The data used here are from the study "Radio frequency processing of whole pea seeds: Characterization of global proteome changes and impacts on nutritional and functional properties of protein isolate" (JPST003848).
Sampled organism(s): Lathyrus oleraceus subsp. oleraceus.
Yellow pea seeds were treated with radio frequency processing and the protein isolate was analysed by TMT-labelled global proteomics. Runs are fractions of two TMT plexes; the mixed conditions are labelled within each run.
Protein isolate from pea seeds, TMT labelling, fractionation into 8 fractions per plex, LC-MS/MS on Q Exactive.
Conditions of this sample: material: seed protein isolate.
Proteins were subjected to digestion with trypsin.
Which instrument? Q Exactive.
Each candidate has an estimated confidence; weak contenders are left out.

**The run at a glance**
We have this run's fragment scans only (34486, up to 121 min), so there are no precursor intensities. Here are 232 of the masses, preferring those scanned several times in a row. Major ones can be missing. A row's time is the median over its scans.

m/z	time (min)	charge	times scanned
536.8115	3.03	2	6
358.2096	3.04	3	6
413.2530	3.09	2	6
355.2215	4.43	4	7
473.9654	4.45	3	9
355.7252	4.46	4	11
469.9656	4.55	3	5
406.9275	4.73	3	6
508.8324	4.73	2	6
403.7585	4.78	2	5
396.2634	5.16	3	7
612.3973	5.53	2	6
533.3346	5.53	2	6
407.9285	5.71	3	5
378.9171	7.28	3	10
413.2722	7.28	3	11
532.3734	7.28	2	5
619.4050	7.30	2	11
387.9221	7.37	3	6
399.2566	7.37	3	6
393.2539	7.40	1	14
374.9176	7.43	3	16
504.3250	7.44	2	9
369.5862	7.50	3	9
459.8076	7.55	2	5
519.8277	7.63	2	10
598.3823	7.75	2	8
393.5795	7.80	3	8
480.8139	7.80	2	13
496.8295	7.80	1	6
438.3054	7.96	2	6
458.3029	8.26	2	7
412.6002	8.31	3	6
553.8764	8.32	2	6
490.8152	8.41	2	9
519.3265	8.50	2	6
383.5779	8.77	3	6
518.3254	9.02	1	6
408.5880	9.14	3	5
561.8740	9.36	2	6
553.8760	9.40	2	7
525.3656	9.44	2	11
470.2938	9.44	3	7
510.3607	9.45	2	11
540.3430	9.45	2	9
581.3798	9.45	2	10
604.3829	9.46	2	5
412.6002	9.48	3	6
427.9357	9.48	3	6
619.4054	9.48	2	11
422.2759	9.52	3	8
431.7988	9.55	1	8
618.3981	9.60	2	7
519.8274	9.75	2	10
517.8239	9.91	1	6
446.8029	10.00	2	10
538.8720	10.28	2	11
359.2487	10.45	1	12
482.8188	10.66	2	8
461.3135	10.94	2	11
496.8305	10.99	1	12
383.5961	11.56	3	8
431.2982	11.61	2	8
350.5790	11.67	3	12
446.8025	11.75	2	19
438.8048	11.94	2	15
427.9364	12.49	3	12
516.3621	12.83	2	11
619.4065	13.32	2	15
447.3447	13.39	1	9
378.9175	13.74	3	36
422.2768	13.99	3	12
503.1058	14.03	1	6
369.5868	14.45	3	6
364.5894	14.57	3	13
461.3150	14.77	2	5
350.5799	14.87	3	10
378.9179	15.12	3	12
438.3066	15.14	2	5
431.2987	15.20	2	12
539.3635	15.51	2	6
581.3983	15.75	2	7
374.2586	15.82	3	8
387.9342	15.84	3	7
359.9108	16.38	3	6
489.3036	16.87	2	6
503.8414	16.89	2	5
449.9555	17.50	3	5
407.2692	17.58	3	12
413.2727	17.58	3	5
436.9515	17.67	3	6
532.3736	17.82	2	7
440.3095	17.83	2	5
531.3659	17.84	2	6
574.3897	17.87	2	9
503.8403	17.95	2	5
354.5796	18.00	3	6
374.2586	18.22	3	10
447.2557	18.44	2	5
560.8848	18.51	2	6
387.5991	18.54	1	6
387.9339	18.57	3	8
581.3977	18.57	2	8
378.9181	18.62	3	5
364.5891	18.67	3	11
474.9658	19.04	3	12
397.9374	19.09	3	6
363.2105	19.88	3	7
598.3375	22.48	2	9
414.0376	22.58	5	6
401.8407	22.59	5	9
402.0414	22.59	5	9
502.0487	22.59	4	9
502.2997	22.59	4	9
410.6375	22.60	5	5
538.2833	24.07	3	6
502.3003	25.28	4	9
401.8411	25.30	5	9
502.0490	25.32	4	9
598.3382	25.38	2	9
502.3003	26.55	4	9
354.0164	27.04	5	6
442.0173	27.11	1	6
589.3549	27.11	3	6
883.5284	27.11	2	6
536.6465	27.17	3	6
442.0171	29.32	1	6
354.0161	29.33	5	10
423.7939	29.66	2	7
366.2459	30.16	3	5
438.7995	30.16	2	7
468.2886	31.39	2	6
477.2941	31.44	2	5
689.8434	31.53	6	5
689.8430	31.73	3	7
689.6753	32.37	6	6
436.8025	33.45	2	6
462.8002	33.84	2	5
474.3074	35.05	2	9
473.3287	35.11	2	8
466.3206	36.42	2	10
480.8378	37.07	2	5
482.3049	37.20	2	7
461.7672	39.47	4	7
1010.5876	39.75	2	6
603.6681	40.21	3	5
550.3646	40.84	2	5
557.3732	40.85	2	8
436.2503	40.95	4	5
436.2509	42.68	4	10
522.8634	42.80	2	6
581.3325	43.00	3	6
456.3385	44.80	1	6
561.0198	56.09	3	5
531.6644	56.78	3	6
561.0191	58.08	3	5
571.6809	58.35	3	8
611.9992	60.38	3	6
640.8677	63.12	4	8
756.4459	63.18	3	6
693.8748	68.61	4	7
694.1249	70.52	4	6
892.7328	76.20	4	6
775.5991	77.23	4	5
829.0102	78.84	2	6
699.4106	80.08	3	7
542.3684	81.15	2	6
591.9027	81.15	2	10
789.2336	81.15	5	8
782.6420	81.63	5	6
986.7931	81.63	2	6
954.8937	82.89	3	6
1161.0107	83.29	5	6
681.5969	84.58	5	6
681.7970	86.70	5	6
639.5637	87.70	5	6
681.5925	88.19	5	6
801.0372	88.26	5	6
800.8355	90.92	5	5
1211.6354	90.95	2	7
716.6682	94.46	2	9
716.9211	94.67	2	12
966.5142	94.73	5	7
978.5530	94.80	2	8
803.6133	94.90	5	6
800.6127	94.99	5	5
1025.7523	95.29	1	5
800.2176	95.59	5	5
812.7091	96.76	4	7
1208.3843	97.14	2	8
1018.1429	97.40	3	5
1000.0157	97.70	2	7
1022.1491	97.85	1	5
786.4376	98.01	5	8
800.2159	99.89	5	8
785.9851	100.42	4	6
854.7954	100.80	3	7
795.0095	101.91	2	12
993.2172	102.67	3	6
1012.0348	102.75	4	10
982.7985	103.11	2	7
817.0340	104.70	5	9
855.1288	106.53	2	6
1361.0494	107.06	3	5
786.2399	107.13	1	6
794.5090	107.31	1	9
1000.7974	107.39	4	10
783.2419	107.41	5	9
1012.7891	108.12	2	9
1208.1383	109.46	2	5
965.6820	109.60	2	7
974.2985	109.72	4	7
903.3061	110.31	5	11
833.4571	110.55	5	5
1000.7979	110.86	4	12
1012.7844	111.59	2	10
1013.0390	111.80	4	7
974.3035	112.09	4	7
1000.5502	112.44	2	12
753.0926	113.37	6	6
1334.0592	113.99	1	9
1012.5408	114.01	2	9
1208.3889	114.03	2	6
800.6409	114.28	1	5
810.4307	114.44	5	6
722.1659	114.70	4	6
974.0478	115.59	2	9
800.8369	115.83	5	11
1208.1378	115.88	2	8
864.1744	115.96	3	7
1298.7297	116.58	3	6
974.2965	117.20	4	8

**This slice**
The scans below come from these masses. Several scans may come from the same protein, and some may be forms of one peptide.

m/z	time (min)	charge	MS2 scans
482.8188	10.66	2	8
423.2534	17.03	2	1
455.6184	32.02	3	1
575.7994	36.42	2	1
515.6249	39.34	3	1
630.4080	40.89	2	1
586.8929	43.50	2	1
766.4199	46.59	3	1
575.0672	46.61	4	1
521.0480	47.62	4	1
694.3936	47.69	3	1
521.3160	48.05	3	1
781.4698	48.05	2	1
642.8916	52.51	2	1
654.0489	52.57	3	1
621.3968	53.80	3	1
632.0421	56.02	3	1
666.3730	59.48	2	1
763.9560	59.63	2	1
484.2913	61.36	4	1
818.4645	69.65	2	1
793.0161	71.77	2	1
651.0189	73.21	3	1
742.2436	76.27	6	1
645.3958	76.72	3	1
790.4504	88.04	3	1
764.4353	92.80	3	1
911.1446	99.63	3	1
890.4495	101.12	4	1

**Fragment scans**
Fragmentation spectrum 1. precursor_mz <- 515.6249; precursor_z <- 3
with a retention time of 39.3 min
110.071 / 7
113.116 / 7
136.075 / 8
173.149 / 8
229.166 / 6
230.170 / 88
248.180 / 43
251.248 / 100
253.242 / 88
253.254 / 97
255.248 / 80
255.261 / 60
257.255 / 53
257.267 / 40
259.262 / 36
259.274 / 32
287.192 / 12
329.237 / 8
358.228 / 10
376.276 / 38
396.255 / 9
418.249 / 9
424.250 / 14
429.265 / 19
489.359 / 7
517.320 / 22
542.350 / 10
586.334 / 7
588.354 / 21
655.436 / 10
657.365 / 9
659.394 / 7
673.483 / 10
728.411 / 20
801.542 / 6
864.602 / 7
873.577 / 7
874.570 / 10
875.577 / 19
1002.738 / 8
Leading candidate: (tmt)-STVAASAAASINPR (fairly high, 90%)
From: E1 ubiquitin-activating enzyme (KIW84_021777, A0A9D4YDA1)
Identified fragments: 230.17 [intact tag]; 517.32 [b3]; 588.35 [b4]; 728.41 [y7]; 657.37 [y6]; 418.25 [b2]; 659.39 [b5]; 586.33 [y5]

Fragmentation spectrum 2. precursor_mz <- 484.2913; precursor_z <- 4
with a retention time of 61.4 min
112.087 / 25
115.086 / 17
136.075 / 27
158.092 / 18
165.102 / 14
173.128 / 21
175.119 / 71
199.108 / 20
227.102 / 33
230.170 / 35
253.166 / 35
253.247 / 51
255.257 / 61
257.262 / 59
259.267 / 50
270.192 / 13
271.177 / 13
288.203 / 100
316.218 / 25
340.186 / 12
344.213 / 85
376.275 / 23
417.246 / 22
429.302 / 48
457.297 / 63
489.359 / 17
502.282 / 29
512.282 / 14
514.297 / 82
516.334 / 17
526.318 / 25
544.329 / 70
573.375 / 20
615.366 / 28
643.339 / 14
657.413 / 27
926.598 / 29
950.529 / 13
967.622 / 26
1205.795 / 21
Leading candidate: none found

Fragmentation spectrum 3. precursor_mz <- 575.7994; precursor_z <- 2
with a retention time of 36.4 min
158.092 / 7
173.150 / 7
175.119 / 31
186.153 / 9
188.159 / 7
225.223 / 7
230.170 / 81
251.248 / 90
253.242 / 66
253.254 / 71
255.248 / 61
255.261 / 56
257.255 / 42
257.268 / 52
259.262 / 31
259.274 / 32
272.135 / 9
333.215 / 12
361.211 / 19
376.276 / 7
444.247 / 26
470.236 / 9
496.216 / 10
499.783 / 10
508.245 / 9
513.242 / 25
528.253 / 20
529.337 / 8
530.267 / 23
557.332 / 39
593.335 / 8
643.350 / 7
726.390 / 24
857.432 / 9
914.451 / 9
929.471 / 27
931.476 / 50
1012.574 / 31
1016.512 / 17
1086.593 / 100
Leading candidate: (tmt)-MM(ox)LPGSNR (fairly high, 90%)
From: Proteasome subunit alpha type (KIW84_012258, A0A9D5BHA0)
Identified fragments: 230.17 [intact tag]; 557.33 [b3-CH4SO]; 175.12 [y1]; 444.25 [b2-CH4SO]; 513.24 [y5-NH3]; 726.39 [y7-CH4SO]; 530.27 [y5]; 361.21 [b1]; 333.22 [a1]; 508.25 [b2]; 272.14 [y2-NH3]; 593.34 [a3]; 643.35 [y6]; 158.09 [y1-NH3]

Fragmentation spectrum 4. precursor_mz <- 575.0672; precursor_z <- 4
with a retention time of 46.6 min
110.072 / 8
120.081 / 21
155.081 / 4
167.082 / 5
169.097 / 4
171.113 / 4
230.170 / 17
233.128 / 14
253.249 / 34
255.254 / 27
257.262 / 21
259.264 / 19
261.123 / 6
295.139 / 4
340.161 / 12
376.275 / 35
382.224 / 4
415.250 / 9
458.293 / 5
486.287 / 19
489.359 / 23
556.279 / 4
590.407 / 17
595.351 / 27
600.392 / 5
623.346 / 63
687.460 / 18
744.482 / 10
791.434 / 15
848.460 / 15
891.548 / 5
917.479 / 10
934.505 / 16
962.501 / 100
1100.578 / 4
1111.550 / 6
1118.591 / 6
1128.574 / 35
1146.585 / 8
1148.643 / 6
Leading candidate: (tmt)-GQAHPAGNPSPYFGPTLK(tmt) (high, 99%)
From: Fumarylacetoacetase (KIW84_014811, A0A9D5BNZ5)
Identified fragments: 962.50 [b8]; 623.35 [b4]; 1128.57 [b10-H2O]; 376.28 [y1]; 595.35 [a4]; 489.36 [y2]; 120.08 [imm(F)]; 486.29 [b3]; 687.46 [y4]; 590.41 [y3]; 230.17 [intact tag]; 934.51 [a8]; 791.43 [b6]; 848.46 [b7]; 233.13 [int. PY-CO]; 340.16 [int. PAGN]; 744.48 [y5]; 415.25 [b2]; 110.07 [imm(H)]; 1146.59 [b10]; 261.12 [int. PY]; 1118.59 [a10]; 458.29 [a3]; 891.55 [y6]; 155.08 [int. GP]; 169.10 [int. PA]

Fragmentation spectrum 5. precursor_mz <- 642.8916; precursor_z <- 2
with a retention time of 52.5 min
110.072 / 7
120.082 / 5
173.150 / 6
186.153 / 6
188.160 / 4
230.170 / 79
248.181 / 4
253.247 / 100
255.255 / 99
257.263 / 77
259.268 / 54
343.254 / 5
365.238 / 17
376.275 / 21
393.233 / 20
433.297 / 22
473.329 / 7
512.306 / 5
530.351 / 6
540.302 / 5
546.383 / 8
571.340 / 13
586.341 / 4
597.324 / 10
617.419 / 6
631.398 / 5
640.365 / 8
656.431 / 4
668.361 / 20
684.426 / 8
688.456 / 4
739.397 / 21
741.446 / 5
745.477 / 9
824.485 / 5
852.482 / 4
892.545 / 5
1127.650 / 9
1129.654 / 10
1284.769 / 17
Leading candidate: (tmt)-YFGAAIGK(tmt) (high, 99%)
From: Proteasome subunit alpha type (KIW84_012258, A0A9D5BHA0)
Identified fragments: 230.17 [intact tag]; 433.30 [y2]; 376.28 [y1]; 739.40 [b5]; 393.23 [b1]; 668.36 [b4]; 1284.77 [parent]; 365.24 [a1]; 597.32 [b3]; 745.48 [y6]; 640.37 [a4]; 546.38 [y3]; 617.42 [y4]; 892.55 [y7]; 120.08 [imm(F)]; 824.49 [a6]; 540.30 [b2]; 512.31 [a2]; 852.48 [b6]; 688.46 [y5]

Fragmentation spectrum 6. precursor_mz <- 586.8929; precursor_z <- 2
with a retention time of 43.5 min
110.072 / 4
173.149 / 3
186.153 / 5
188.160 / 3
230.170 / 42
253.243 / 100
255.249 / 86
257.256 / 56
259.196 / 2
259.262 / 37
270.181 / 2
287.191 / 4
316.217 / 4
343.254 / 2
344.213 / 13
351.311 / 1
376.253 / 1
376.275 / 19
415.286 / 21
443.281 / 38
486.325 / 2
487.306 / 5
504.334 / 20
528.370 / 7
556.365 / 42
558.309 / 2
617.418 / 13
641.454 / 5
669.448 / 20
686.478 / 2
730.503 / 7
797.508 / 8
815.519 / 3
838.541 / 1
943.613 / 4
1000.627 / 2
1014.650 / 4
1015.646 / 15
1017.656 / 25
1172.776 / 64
Leading candidate: (tmt)-GGVLIQK(tmt) (high, 98%)
From: Malate dehydrogenase [NADP], chloroplastic (P21528)
Identified fragments: 1172.78 [parent]; 230.17 [intact tag]; 556.37 [b4]; 443.28 [b3]; 415.29 [y5++]; 669.45 [b5]; 504.33 [y2]; 376.28 [y1]; 617.42 [y3]; 344.21 [b2]; 797.51 [b6]; 730.50 [y4]; 528.37 [a4]; 641.45 [a5]; 487.31 [y2-NH3]; 316.22 [a2]; 287.19 [b1]; 259.20 [a1]; 486.33 [y2-H2O]; 270.18 [int. GVL]

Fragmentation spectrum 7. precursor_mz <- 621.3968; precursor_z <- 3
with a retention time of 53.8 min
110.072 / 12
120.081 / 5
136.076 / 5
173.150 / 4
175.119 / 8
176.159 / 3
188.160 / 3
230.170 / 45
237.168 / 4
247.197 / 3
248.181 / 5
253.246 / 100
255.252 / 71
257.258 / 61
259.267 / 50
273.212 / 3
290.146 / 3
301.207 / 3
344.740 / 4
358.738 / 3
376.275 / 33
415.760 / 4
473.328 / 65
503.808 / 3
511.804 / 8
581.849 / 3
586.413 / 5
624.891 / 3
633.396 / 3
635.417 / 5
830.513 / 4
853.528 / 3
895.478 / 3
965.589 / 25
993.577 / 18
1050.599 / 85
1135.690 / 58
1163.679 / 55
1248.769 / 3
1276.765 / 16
Leading candidate: (tmt)-K(tmt)EGGYGLIIPK(tmt) (high, 99%)
From: Ribosome-binding factor psrp1 (KIW84_052247, A0A9D4WRL9)
Identified fragments: 1050.60 [b6]; 473.33 [y2]; 1135.69 [a7]; 1163.68 [b7]; 230.17 [intact tag]; 376.28 [y1]; 993.58 [b5]; 1276.77 [b8]; 136.08 [imm(Y)]; 586.41 [y3]; 415.76 [b4++]; 830.51 [b4]; 237.17 [y2++]; 1248.77 [a8]; 358.74 [b2++]

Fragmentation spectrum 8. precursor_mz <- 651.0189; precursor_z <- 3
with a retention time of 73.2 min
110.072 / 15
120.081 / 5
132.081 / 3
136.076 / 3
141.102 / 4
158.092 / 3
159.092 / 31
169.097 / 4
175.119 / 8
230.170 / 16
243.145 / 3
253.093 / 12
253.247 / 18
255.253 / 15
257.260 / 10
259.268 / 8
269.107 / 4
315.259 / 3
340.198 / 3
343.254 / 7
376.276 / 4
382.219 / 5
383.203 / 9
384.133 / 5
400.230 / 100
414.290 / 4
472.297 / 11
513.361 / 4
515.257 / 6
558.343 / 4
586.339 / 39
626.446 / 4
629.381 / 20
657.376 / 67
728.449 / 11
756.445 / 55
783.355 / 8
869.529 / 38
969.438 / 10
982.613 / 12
Leading candidate: (tmt)-LENAVLLWMHDPAGR (high, 99%)
From: Annexin (KIW84_070014, A0A9D4VGM5)
Identified fragments: 400.23 [y4]; 657.38 [b4]; 756.45 [b5]; 586.34 [b3]; 869.53 [b6]; 159.09 [imm(W)]; 629.38 [a4]; 230.17 [intact tag]; 110.07 [imm(H)]; 982.61 [b7]; 253.09 [int. HD]; 472.30 [b2]; 728.45 [a5]; 969.44 [y8]; 383.20 [y4-NH3]; 783.36 [y7]; 175.12 [y1]; 343.25 [b1]; 515.26 [y5]; 382.22 [y4-H2O]; 384.13 [int. MHD]; 169.10 [int. PA]; 141.10 [int. PA-CO]; 558.34 [a3]; 269.11 [int. MH]; 315.26 [a1]; 158.09 [y1-NH3]

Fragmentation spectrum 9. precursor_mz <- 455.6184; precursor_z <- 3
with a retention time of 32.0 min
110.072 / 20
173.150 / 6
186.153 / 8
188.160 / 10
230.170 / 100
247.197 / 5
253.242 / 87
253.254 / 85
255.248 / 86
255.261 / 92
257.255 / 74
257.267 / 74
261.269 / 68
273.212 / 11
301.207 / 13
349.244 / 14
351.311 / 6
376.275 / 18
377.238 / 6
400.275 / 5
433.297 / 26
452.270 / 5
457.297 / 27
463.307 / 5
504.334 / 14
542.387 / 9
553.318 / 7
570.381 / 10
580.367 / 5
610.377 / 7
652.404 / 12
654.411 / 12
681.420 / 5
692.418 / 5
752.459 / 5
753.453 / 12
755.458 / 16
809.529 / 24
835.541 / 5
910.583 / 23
Leading candidate: (tmt)-AVGIPGHGAK(tmt) (fairly high, 90%)
From: N-acyl-aliphatic-L-amino acid amidohydrolase (KIW84_063188, A0A9D5A6G7)
Identified fragments: 230.17 [intact tag]; 457.30 [b3]; 110.07 [imm(H)]; 376.28 [y1]; 504.33 [y3]; 301.21 [b1]; 273.21 [a1]; 570.38 [b4]; 542.39 [a4]; 400.28 [b2]

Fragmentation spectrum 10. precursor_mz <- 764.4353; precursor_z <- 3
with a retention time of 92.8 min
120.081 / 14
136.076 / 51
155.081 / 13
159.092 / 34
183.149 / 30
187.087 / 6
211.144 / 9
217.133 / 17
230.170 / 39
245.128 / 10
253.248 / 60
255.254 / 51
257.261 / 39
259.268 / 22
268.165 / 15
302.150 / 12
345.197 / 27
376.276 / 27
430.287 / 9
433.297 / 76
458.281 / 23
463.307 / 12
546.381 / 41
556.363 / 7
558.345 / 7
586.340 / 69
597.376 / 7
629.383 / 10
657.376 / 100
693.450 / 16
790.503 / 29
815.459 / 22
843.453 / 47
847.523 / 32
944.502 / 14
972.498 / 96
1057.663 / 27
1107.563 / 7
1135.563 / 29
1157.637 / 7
Leading candidate: (tmt)-DIQAWEYVPLGPFLGK(tmt) (high, 99%)
From: Fumarylacetoacetase (KIW84_014811, A0A9D5BNZ5)
Identified fragments: 657.38 [b4]; 972.50 [b6]; 433.30 [y2]; 586.34 [b3]; 136.08 [imm(Y)]; 843.45 [b5]; 546.38 [y3]; 230.17 [intact tag]; 159.09 [imm(W)]; 847.52 [y6]; 183.15 [int. PL-CO]; 790.50 [y5]; 1135.56 [b7]; 1057.66 [y8]; 376.28 [y1]; 345.20 [b1]; 458.28 [b2]; 815.46 [a5]; 217.13 [int. PF-CO]; 693.45 [y4]; 268.17 [int. PLG]; 120.08 [imm(F)]; 944.50 [a6]; 155.08 [int. GP]; 302.15 [int. GPF]; 629.38 [a4]; 245.13 [int. PF]; 430.29 [a2]; 211.14 [int. PL]; 1107.56 [a7]; 558.35 [a3]

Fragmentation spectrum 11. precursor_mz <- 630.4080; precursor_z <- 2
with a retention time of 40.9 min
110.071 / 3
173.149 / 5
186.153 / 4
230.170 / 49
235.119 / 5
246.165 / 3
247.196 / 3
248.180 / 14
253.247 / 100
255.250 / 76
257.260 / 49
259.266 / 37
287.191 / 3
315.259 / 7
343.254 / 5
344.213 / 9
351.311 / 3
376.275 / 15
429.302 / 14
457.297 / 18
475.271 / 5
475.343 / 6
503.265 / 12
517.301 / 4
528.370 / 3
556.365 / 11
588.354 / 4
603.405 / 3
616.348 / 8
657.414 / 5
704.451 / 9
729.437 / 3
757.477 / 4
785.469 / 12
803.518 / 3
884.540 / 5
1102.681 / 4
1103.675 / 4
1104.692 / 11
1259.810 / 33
Leading candidate: (tmt)-GGIVTQVK(tmt) (high, 99%)
From: E1 ubiquitin-activating enzyme (KIW84_021777, A0A9D4YDA1)
Identified fragments: 230.17 [intact tag]; 1259.81 [parent]; 457.30 [b3]; 376.28 [y1]; 429.30 [a3]; 785.47 [b6]; 556.37 [b4]; 344.21 [b2]; 704.45 [y4]; 475.34 [y2]; 884.54 [b7]; 657.41 [b5]; 757.48 [a6]; 287.19 [b1]; 803.52 [y5]; 603.41 [y3]; 528.37 [a4]

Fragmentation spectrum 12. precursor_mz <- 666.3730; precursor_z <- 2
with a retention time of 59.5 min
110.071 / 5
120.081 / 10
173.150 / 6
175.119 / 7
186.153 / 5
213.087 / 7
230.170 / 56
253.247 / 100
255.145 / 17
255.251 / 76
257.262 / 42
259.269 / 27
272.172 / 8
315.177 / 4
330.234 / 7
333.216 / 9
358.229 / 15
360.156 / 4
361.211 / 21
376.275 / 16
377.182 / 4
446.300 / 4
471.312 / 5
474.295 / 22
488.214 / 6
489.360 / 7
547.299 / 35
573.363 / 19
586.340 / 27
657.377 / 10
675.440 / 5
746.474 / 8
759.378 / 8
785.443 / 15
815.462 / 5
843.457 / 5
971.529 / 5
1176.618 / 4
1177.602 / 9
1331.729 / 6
Leading candidate: (tmt)-MIVPDFQPR (high, 99%)
From: E1 ubiquitin-activating enzyme (KIW84_021777, A0A9D4YDA1)
Identified fragments: 230.17 [intact tag]; 547.30 [y4]; 474.30 [b2]; 361.21 [b1]; 573.36 [b3]; 255.15 [y2-NH3]; 785.44 [b5]; 120.08 [imm(F)]; 333.22 [a1]; 272.17 [y2]; 759.38 [y6]; 175.12 [y1]; 1331.73 [parent]; 488.21 [int. PDFQ]; 971.53 [y8]; 446.30 [a2]; 360.16 [int. PDF]
Apparently also in the isolation window: (tmt)-QLDAWLK(tmt), 2+, precursor 666.41. Ions: 376.28 [y1]; 471.31 [b2]; 489.36 [y2]; 586.34 [b3]; 657.38 [b4]; 675.44 [y3]; 746.47 [y4]; 843.46 [b5]

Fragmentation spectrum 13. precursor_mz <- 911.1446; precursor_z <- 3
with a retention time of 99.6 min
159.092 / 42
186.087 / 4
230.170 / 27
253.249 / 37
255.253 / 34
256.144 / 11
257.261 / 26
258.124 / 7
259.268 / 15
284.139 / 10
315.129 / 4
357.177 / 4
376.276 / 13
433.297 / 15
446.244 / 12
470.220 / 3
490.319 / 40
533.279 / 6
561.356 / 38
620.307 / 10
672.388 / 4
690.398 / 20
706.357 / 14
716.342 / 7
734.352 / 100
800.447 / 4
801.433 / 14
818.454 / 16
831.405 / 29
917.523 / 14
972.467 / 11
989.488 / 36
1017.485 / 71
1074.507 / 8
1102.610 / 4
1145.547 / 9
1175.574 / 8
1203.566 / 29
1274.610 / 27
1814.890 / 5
Leading candidate: (tmt)-TDSSNPWWALLENAVQEAGGK(tmt) (high, 99%)
From: N-acyl-aliphatic-L-amino acid amidohydrolase (KIW84_063188, A0A9D5A6G7)
Identified fragments: 734.35 [b5]; 1017.49 [b7]; 159.09 [imm(W)]; 490.32 [y3]; 561.36 [y4]; 989.49 [a7]; 831.41 [b6]; 1203.57 [b8]; 230.17 [intact tag]; 1274.61 [b9]; 690.40 [y5]; 818.45 [y6]; 433.30 [y2]; 917.52 [y7]; 706.36 [a5]; 801.43 [y6-NH3]; 376.28 [y1]; 446.24 [b2]; 256.14 [int. PW-CO]; 620.31 [b4]; 284.14 [int. PW]; 1175.57 [a8]; 716.34 [b5-H2O]; 258.12 [int. WA]; 533.28 [b3]; 1814.89 [b14]; 1102.61 [y9]; 800.45 [y6-H2O]; 357.18 [int. LEN]; 672.39 [y5-H2O]; 315.13 [int. ENA]; 186.09 [int. NA]; 470.22 [int. PWW]

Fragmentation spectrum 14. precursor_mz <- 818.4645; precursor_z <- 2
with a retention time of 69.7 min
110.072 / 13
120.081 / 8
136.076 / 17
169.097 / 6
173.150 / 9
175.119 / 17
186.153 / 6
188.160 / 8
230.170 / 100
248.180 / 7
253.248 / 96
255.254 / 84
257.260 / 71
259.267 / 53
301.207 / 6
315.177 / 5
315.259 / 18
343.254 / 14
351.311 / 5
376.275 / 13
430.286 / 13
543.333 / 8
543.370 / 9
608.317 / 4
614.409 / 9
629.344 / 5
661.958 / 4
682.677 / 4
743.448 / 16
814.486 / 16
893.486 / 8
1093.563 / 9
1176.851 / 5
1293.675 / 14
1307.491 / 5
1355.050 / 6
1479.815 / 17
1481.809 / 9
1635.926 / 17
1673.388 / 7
Leading candidate: (tmt)-ISLAEALTGYNVR (high, 99%)
From: J domain-containing protein (KIW84_015400, A0A9D5BQF5)
Identified fragments: 230.17 [intact tag]; 315.26 [a1]; 136.08 [imm(Y)]; 175.12 [y1]; 1635.93 [parent]; 814.49 [b6]; 743.45 [b5]; 343.25 [b1]; 1293.68 [y12]; 430.29 [b2]; 614.41 [b4]; 543.37 [b3]; 1093.56 [y10]; 893.49 [y8]; 608.32 [y5]

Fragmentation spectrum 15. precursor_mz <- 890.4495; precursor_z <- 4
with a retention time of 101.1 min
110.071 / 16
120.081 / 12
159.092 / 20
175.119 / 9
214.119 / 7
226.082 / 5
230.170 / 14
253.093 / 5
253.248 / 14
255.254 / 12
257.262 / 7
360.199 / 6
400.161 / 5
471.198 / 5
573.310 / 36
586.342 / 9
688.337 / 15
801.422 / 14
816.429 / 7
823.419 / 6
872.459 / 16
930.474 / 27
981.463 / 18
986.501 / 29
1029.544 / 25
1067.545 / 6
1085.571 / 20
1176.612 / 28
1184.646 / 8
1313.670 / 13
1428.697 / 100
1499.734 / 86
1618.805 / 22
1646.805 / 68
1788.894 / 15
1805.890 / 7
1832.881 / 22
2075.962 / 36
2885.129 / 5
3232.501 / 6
Leading candidate: (tmt)-VGAETENVFHDAFWENLSVVVNALDNVNAR (high, 99%)
From: E1 ubiquitin-activating enzyme (KIW84_021777, A0A9D4YDA1)
Identified fragments: 1428.70 [b11]; 1499.73 [b12]; 1646.81 [b13]; 2075.96 [b16]; 573.31 [y5]; 986.50 [y9]; 1176.61 [b9]; 930.47 [b7]; 1029.54 [b8]; 1618.81 [a13]; 1832.88 [b14]; 159.09 [imm(W)]; 1085.57 [y10]; 981.46 [b15++]; 872.46 [y8]; 110.07 [imm(H)]; 688.34 [y6]; 801.42 [y7]; 230.17 [intact tag]; 1313.67 [b10]; 120.08 [imm(F)]; 175.12 [y1]; 586.34 [b4]; 1184.65 [y11]; 214.12 [int. NV]; 816.43 [b6]; 360.20 [y3]; 400.16 [int. FHD]; 471.20 [int. FHDA]; 253.09 [int. HD]

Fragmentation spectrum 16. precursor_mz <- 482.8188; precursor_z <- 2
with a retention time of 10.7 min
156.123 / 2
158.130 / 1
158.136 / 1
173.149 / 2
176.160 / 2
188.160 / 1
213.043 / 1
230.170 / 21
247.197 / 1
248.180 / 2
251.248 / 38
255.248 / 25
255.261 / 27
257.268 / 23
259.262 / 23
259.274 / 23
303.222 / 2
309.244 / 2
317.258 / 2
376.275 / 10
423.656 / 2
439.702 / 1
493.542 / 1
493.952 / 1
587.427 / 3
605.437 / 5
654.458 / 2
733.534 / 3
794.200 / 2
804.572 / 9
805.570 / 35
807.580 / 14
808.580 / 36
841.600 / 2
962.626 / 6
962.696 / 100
Leading candidate: not identified

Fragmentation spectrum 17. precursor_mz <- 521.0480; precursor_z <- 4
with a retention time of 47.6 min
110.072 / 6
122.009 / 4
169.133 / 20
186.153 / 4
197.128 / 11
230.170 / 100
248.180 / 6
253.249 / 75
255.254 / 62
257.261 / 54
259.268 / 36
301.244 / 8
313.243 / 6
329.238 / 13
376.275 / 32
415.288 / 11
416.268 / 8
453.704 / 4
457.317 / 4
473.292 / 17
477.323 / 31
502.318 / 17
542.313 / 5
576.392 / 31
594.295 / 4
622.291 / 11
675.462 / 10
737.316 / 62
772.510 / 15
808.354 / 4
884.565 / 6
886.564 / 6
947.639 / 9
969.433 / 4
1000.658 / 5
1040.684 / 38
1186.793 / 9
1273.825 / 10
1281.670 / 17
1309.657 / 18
Leading candidate: [+229.1629]-VSGC[+45.9877]DASGK[+229.1629]PVVTK[+229.1629] (fairly high, 90%)
From: N-acyl-aliphatic-L-amino acid amidohydrolase (KIW84_063188, A0A9D5A6G7)
Identified fragments: 230.17 [intact tag]; 737.32 [b5]; 376.28 [y1]; 477.32 [y2]; 576.39 [y3]; 1309.66 [b9]; 502.32 [int. SGK[+229.1629]]; 1281.67 [a9]; 473.29 [b3]; 772.51 [y5]; 329.24 [b1]; 622.29 [b4]; 675.46 [y4]; 1273.83 [y8]; 1186.79 [y7]; 416.27 [b2]; 301.24 [a1]; 594.30 [a4]; 808.35 [b6]

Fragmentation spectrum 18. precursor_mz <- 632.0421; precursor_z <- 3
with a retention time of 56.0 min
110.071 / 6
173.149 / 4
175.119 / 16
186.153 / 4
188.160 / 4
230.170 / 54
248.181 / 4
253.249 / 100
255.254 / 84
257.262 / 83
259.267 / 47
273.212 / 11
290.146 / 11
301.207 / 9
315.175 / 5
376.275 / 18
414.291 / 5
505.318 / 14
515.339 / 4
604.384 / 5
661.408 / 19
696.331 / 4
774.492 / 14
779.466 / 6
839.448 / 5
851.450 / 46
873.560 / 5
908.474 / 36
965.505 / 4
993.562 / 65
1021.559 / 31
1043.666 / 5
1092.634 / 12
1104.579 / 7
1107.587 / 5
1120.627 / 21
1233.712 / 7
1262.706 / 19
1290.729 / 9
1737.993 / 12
Leading candidate: [+229.1629]-C[+45.9877]K[+229.1629]DGIVLGVEK[+229.1629] (fairly high, 90%)
From: Proteasome subunit alpha type (KIW84_012258, A0A9D5BHA0)
Identified fragments: 993.56 [a5]; 230.17 [intact tag]; 851.45 [b3]; 908.47 [b4]; 1021.56 [b5]; 1120.63 [b6]; 661.41 [y4]; 376.28 [y1]; 505.32 [y2]; 774.49 [y5]; 1092.63 [a6]; 1290.73 [b8]; 1233.71 [b7]; 604.38 [y3]; 873.56 [y6]; 1043.67 [y8]

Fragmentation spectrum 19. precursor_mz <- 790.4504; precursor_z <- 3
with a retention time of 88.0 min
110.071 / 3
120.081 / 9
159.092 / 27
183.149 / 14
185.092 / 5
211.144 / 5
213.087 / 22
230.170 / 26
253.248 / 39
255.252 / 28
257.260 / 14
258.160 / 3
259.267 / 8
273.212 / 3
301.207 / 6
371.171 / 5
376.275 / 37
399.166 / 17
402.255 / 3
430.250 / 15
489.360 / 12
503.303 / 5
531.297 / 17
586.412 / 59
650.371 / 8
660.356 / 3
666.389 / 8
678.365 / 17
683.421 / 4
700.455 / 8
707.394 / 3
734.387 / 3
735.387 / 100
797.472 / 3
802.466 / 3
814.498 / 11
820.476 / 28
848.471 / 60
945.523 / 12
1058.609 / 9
Leading candidate: (tmt)-AETFGIPIPDWVNNPIK(tmt) (high, 99%)
From: E1 ubiquitin-activating enzyme (KIW84_021777, A0A9D4YDA1)
Identified fragments: 735.39 [b5]; 848.47 [b6]; 586.41 [y3]; 376.28 [y1]; 820.48 [a6]; 159.09 [imm(W)]; 230.17 [intact tag]; 213.09 [int. PD]; 531.30 [b3]; 678.37 [b4]; 399.17 [int. PDW]; 430.25 [b2]; 183.15 [int. IP-CO]; 489.36 [y2]; 945.52 [b7]; 814.50 [y5]; 120.08 [imm(F)]; 1058.61 [b8]; 650.37 [a4]; 700.46 [y4]; 301.21 [b1]; 185.09 [int. PD-CO]; 211.14 [int. IP]; 503.30 [a3]; 402.26 [a2]; 797.47 [y5-NH3]; 273.21 [a1]; 707.39 [a5]; 660.36 [b4-H2O]

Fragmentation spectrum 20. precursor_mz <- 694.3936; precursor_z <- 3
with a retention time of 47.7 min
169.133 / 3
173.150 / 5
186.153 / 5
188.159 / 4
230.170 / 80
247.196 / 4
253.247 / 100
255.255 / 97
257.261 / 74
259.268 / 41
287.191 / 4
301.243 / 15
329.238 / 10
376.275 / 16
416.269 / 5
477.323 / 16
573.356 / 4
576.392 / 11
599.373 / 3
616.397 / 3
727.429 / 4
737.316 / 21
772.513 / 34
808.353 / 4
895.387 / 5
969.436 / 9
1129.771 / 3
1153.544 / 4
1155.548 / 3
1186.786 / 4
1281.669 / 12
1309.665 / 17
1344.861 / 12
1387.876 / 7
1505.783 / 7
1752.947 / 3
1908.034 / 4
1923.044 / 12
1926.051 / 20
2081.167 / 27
The same neutral mass as scan 17, in a different charge state and at about the same time. Shared peaks include scan 17's b5, b6, b9, y1, y2, y3, y5 and y7.
Leading candidate: [+229.1629]-VSGC[+45.9877]DASGK[+229.1629]PVVTK[+229.1629] (fairly high, 90%)
From: N-acyl-aliphatic-L-amino acid amidohydrolase (KIW84_063188, A0A9D5A6G7)
Identified fragments: 230.17 [intact tag]; 772.51 [y5]; 2081.17 [parent]; 737.32 [b5]; 1309.67 [b9]; 477.32 [y2]; 376.28 [y1]; 301.24 [a1]; 1281.67 [a9]; 1344.86 [y9]; 576.39 [y3]; 329.24 [b1]; 1505.78 [b11]; 895.39 [b7]; 416.27 [b2]; 1186.79 [y7]; 573.36 [int. ASGK[+229.1629]]; 808.35 [b6]; 1752.95 [y13]; 1129.77 [y6]; 599.37 [int. SGK[+229.1629]P]

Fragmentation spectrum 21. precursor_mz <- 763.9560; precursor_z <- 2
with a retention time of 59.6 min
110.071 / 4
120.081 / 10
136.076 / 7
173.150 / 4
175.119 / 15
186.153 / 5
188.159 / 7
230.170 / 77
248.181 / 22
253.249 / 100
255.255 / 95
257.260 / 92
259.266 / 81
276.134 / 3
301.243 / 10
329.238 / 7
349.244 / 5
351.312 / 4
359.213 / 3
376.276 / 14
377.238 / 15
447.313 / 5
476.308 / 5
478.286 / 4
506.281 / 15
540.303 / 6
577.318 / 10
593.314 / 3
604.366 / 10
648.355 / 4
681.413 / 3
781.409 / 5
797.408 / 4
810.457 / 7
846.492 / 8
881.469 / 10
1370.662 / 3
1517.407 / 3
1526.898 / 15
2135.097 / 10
Leading candidate: (tmt)-VFQIEYAAK(tmt) (fairly high, 90%)
From: Proteasome subunit alpha type (KIW84_012258, A0A9D5BHA0)
Identified fragments: 230.17 [intact tag]; 1526.90 [parent]; 376.28 [y1]; 604.37 [b3]; 301.24 [a1]; 120.08 [imm(F)]; 846.49 [b5]; 329.24 [b1]; 136.08 [imm(Y)]; 810.46 [y5]; 476.31 [b2]; 447.31 [y2]; 681.41 [y4]

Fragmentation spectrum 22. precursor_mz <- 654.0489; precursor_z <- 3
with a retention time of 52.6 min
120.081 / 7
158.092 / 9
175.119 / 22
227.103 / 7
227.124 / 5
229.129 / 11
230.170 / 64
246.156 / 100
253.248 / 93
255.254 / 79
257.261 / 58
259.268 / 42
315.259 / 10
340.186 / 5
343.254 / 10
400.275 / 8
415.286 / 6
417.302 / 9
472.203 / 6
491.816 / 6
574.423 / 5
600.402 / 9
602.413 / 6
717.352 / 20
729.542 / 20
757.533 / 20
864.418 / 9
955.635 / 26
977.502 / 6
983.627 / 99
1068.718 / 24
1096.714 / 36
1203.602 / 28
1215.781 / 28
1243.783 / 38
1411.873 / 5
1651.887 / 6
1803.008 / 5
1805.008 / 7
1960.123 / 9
Leading candidate: (tmt)-LGK(tmt)PEIFPASTDAR (high, 99%)
From: N-acyl-aliphatic-L-amino acid amidohydrolase (KIW84_063188, A0A9D5A6G7)
Identified fragments: 246.16 [y2]; 983.63 [b5]; 230.17 [intact tag]; 1243.78 [b7]; 1096.71 [b6]; 1215.78 [a7]; 1203.60 [y11]; 955.64 [a5]; 1068.72 [a6]; 175.12 [y1]; 729.54 [a3]; 757.53 [b3]; 717.35 [y7]; 229.13 [y2-NH3]; 343.25 [b1]; 315.26 [a1]; 158.09 [y1-NH3]; 864.42 [y8]; 1960.12 [parent]; 400.28 [b2]; 227.10 [int. PE]; 120.08 [imm(F)]; 977.50 [y9]; 415.29 [int. GK(tmt)]; 472.20 [int. PASTD]; 1411.87 [b9]; 340.19 [int. PEI]

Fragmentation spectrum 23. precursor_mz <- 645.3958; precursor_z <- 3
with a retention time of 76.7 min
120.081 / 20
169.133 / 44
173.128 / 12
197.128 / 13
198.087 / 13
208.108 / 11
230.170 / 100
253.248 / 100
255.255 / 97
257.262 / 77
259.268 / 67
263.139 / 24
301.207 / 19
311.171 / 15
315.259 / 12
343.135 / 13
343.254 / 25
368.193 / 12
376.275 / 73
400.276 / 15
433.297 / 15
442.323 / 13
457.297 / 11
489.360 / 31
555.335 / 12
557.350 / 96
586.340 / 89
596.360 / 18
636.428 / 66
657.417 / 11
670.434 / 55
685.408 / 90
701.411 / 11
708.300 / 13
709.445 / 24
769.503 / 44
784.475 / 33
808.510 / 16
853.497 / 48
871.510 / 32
Leading candidate: (tmt)-AVGEVVSINTVFLK(tmt) (high, 99%)
From: a variant or close relative of N-acyl-aliphatic-L-amino acid amidohydrolase (KIW84_063188, A0A9D5A6G7)
Identified fragments: 230.17 [intact tag]; 685.41 [b5]; 586.34 [b4]; 376.28 [y1]; 636.43 [y3]; 853.50 [b7-H2O]; 784.48 [b6]; 871.51 [b7]; 489.36 [y2]; 120.08 [imm(F)]; 301.21 [b1]; 400.28 [b2]; 657.42 [a5]; 457.30 [b3]

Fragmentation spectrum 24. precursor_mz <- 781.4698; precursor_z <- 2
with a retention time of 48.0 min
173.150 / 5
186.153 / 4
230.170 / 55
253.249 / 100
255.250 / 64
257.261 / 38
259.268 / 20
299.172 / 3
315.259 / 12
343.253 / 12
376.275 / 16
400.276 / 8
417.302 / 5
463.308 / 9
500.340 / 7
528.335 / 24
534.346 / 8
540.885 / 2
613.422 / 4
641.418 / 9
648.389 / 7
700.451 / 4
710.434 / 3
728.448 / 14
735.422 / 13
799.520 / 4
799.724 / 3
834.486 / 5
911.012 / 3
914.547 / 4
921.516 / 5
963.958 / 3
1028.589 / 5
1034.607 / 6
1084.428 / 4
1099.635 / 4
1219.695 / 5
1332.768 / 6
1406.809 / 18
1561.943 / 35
Leading candidate: (tmt)-LGQLSVSNASK(tmt) (high, 99%)
From: Citrate synthase (KIW84_055064, A0A9D4WXP9)
Identified fragments: 230.17 [intact tag]; 528.34 [b3]; 376.28 [y1]; 728.45 [b5]; 735.42 [y5]; 315.26 [a1]; 343.25 [b1]; 641.42 [b4]; 463.31 [y2]; 400.28 [b2]; 534.35 [y3]; 648.39 [y4]; 500.34 [a3]; 1034.61 [y8]; 1028.59 [b8]; 834.49 [y6]; 1219.70 [y10]; 921.52 [y7]; 700.45 [a5]; 613.42 [a4]; 1099.64 [b9]; 914.55 [b7]; 299.17 [int. GQL]; 710.43 [b5-H2O]

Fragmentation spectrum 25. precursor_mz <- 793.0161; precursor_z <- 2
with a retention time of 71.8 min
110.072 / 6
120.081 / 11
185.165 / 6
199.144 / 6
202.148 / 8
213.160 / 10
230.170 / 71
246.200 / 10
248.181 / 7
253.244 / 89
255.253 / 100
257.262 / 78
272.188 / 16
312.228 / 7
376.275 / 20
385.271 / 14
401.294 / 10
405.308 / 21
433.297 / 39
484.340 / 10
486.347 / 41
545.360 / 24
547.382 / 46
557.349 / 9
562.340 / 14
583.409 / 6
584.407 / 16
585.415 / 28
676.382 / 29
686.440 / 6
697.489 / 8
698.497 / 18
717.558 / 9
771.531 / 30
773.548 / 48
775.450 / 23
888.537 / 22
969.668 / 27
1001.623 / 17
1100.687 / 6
Leading candidate: (tmt)-AIAVLLVNEGK(tmt) (medium, 75%)
Identified fragments: 230.17 [intact tag]; 433.30 [y2]; 676.38 [y4]; 775.45 [y5]; 888.54 [y6]; 376.28 [y1]; 1001.62 [y7]; 562.34 [y3]; 1100.69 [y8]

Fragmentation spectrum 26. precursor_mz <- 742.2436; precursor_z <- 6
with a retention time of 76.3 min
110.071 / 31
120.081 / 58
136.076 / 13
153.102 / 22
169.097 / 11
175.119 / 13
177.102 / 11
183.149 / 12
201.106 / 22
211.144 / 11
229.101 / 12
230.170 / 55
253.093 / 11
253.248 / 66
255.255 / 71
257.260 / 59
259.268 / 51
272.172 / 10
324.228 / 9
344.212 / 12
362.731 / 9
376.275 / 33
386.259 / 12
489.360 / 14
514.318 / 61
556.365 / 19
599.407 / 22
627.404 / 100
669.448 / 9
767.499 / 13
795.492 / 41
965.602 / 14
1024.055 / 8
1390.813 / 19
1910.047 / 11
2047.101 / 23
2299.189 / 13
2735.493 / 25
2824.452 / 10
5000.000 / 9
Leading candidate: (tmt)-NLGLPAIGFSPMANTPILLHDHNEYLHK(tmt)DEYLK(tmt) (fairly high, 90%)
From: N-acyl-aliphatic-L-amino acid amidohydrolase (KIW84_063188, A0A9D5A6G7)
Identified fragments: 627.40 [b4]; 514.32 [b3]; 120.08 [imm(F)]; 230.17 [intact tag]; 795.49 [b6]; 376.28 [y1]; 110.07 [imm(H)]; 2735.49 [y18]; 2047.10 [y12]; 599.41 [a4]; 201.11 [int. PM-CO]; 1390.81 [y7]; 965.60 [b8]; 489.36 [y2]; 2299.19 [y14]; 136.08 [imm(Y)]; 767.50 [a6]; 344.21 [b1]; 229.10 [int. PM]; 183.15 [int. LP-CO]; 169.10 [int. PA]; 211.14 [int. LP]; 253.09 [int. HD]; 1910.05 [y11]; 324.23 [int. PIL]; 1024.06 [y12++]

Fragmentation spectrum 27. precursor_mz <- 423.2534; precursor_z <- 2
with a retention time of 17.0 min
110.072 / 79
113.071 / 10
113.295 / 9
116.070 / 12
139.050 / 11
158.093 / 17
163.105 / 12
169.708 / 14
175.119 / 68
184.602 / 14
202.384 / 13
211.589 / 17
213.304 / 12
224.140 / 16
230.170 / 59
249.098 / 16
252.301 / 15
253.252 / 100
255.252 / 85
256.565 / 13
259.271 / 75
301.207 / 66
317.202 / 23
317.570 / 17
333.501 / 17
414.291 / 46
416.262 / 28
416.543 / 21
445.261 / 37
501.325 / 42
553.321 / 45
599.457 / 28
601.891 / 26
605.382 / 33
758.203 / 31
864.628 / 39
Leading candidate: no confident match

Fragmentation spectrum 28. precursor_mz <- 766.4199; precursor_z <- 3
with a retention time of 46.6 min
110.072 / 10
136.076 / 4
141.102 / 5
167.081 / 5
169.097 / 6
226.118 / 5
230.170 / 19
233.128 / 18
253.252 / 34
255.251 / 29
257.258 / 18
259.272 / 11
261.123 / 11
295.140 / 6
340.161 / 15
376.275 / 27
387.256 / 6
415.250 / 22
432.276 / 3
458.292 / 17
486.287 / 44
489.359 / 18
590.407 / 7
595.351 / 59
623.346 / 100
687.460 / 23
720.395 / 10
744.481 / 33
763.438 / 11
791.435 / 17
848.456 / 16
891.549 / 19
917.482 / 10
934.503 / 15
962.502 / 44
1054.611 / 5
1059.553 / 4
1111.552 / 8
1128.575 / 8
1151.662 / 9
Same neutral mass as scan 4, at another charge and at about the same time. Shared peaks include that scan's b7, b8, y1, y2, y3, y4, y5 and y6.
Leading candidate: (tmt)-GQAHPAGNPSPYFGPTLK(tmt) (high, 99%)
From: Fumarylacetoacetase (KIW84_014811, A0A9D5BNZ5)
Identified fragments: 623.35 [b4]; 595.35 [a4]; 486.29 [b3]; 962.50 [b8]; 744.48 [y5]; 376.28 [y1]; 687.46 [y4]; 415.25 [b2]; 230.17 [intact tag]; 891.55 [y6]; 489.36 [y2]; 233.13 [int. PY-CO]; 791.44 [b6]; 458.29 [a3]; 848.46 [b7]; 340.16 [int. PAGN]; 934.50 [a8]; 763.44 [a6]; 261.12 [int. PY]; 720.40 [b5]; 110.07 [imm(H)]; 1151.66 [y8]; 1128.58 [b10-H2O]; 590.41 [y3]; 169.10 [int. PA]; 387.26 [a2]; 226.12 [int. PAG]; 1054.61 [y7]; 141.10 [int. PA-CO]; 1059.55 [b9]; 136.08 [imm(Y)]

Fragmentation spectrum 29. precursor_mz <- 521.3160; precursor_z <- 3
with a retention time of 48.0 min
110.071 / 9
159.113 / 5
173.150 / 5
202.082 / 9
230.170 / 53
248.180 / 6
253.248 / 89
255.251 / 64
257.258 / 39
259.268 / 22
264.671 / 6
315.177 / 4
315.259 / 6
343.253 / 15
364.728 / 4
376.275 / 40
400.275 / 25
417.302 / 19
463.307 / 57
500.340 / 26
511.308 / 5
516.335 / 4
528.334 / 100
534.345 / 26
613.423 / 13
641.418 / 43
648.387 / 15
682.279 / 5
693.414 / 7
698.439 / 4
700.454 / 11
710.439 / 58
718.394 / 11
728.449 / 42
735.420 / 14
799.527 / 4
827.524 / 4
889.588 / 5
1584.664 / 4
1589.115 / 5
The same neutral mass as scan 24, in a different charge state and at about the same time. Recurring here: that scan's b3, b4, b5, y1, y2, y3, y4 and y5.
Leading candidate: (tmt)-LGQLSVSNASK(tmt) (high, 99%)
From: Citrate synthase (KIW84_055064, A0A9D4WXP9)
Identified fragments: 528.33 [b3]; 710.44 [b5-H2O]; 463.31 [y2]; 230.17 [intact tag]; 641.42 [b4]; 728.45 [b5]; 376.28 [y1]; 500.34 [a3]; 534.35 [y3]; 400.28 [b2]; 343.25 [b1]; 648.39 [y4]; 735.42 [y5]; 613.42 [a4]; 718.39 [y5-NH3]; 700.45 [a5]; 202.08 [int. SN]; 315.26 [a1]; 511.31 [b3-NH3]; 827.52 [b6]; 516.34 [y3-H2O]; 799.53 [a6]

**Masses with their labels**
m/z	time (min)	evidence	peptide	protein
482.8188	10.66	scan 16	unknown	-
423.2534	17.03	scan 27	unknown	-
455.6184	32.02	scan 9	(tmt)-AVGIPGHGAK(tmt)	N-acyl-aliphatic-L-amino acid amidohydrolase (A0A9D5A6G7)
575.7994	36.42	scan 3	(tmt)-MM(ox)LPGSNR	Proteasome subunit alpha type (A0A9D5BHA0)
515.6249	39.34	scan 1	(tmt)-STVAASAAASINPR	E1 ubiquitin-activating enzyme (A0A9D4YDA1)
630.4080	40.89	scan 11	(tmt)-GGIVTQVK(tmt)	E1 ubiquitin-activating enzyme (A0A9D4YDA1)
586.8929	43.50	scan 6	(tmt)-GGVLIQK(tmt)	Malate dehydrogenase [NADP], chloroplastic (P21528)
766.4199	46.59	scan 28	(tmt)-GQAHPAGNPSPYFGPTLK(tmt)	Fumarylacetoacetase (A0A9D5BNZ5)
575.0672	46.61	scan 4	(tmt)-GQAHPAGNPSPYFGPTLK(tmt)	Fumarylacetoacetase (A0A9D5BNZ5)
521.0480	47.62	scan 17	[+229.1629]-VSGC[+45.9877]DASGK[+229.1629]PVVTK[+229.1629]	N-acyl-aliphatic-L-amino acid amidohydrolase (A0A9D5A6G7)
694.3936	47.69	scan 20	[+229.1629]-VSGC[+45.9877]DASGK[+229.1629]PVVTK[+229.1629]	N-acyl-aliphatic-L-amino acid amidohydrolase (A0A9D5A6G7)
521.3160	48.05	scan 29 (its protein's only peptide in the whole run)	(tmt)-LGQLSVSNASK(tmt)	Citrate synthase (A0A9D4WXP9) (rests on one peptide)
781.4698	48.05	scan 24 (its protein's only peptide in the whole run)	(tmt)-LGQLSVSNASK(tmt)	Citrate synthase (A0A9D4WXP9) (rests on one peptide)
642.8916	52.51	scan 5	(tmt)-YFGAAIGK(tmt)	Proteasome subunit alpha type (A0A9D5BHA0)
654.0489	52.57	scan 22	(tmt)-LGK(tmt)PEIFPASTDAR	N-acyl-aliphatic-L-amino acid amidohydrolase (A0A9D5A6G7)
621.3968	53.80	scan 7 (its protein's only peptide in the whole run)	(tmt)-K(tmt)EGGYGLIIPK(tmt)	Ribosome-binding factor psrp1 (A0A9D4WRL9) (rests on one peptide)
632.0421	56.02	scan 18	[+229.1629]-C[+45.9877]K[+229.1629]DGIVLGVEK[+229.1629]	Proteasome subunit alpha type (A0A9D5BHA0)
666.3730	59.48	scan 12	(tmt)-MIVPDFQPR	E1 ubiquitin-activating enzyme (A0A9D4YDA1)
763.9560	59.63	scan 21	(tmt)-VFQIEYAAK(tmt)	Proteasome subunit alpha type (A0A9D5BHA0)
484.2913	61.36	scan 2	unknown	-
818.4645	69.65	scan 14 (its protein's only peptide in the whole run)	(tmt)-ISLAEALTGYNVR	J domain-containing protein (A0A9D5BQF5) (rests on one peptide)
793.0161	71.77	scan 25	(tmt)-AIAVLLVNEGK(tmt) (uncertain)	-
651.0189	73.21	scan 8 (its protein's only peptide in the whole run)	(tmt)-LENAVLLWMHDPAGR	Annexin (A0A9D4VGM5) (rests on one peptide)
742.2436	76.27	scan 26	(tmt)-NLGLPAIGFSPMANTPILLHDHNEYLHK(tmt)DEYLK(tmt)	N-acyl-aliphatic-L-amino acid amidohydrolase (A0A9D5A6G7)
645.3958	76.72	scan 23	(tmt)-AVGEVVSINTVFLK(tmt)	a variant or close relative of N-acyl-aliphatic-L-amino acid amidohydrolase (A0A9D5A6G7)
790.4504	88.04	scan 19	(tmt)-AETFGIPIPDWVNNPIK(tmt)	E1 ubiquitin-activating enzyme (A0A9D4YDA1)
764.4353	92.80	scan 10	(tmt)-DIQAWEYVPLGPFLGK(tmt)	Fumarylacetoacetase (A0A9D5BNZ5)
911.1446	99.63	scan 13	(tmt)-TDSSNPWWALLENAVQEAGGK(tmt)	N-acyl-aliphatic-L-amino acid amidohydrolase (A0A9D5A6G7)
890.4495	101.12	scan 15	(tmt)-VGAETENVFHDAFWENLSVVVNALDNVNAR	E1 ubiquitin-activating enzyme (A0A9D4YDA1)

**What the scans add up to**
- Scans 1, 11, 12, 15 and 19: 5 peptides of E1 ubiquitin-activating enzyme (KIW84_021777, A0A9D4YDA1). These scans cover residues 344-351, 582-595, 605-634, 827-843 and 851-859 of its 1109 residues.
- Scans 3, 5, 18 and 21: 4 peptides of Proteasome subunit alpha type (KIW84_012258, A0A9D5BHA0). These scans cover residues 44-52, 65-75, 81-88 and 183-190 of its 272 residues.
- Scans 4, 10 and 28: 2 peptides of Fumarylacetoacetase (KIW84_014811, A0A9D5BNZ5). These scans cover residues 183-200 and 243-258 of its 421 residues.
- Scans 9, 13, 17, 20, 22, 23 and 26: 6 peptides of N-acyl-aliphatic-L-amino acid amidohydrolase (KIW84_063188, A0A9D5A6G7) or of its close relatives.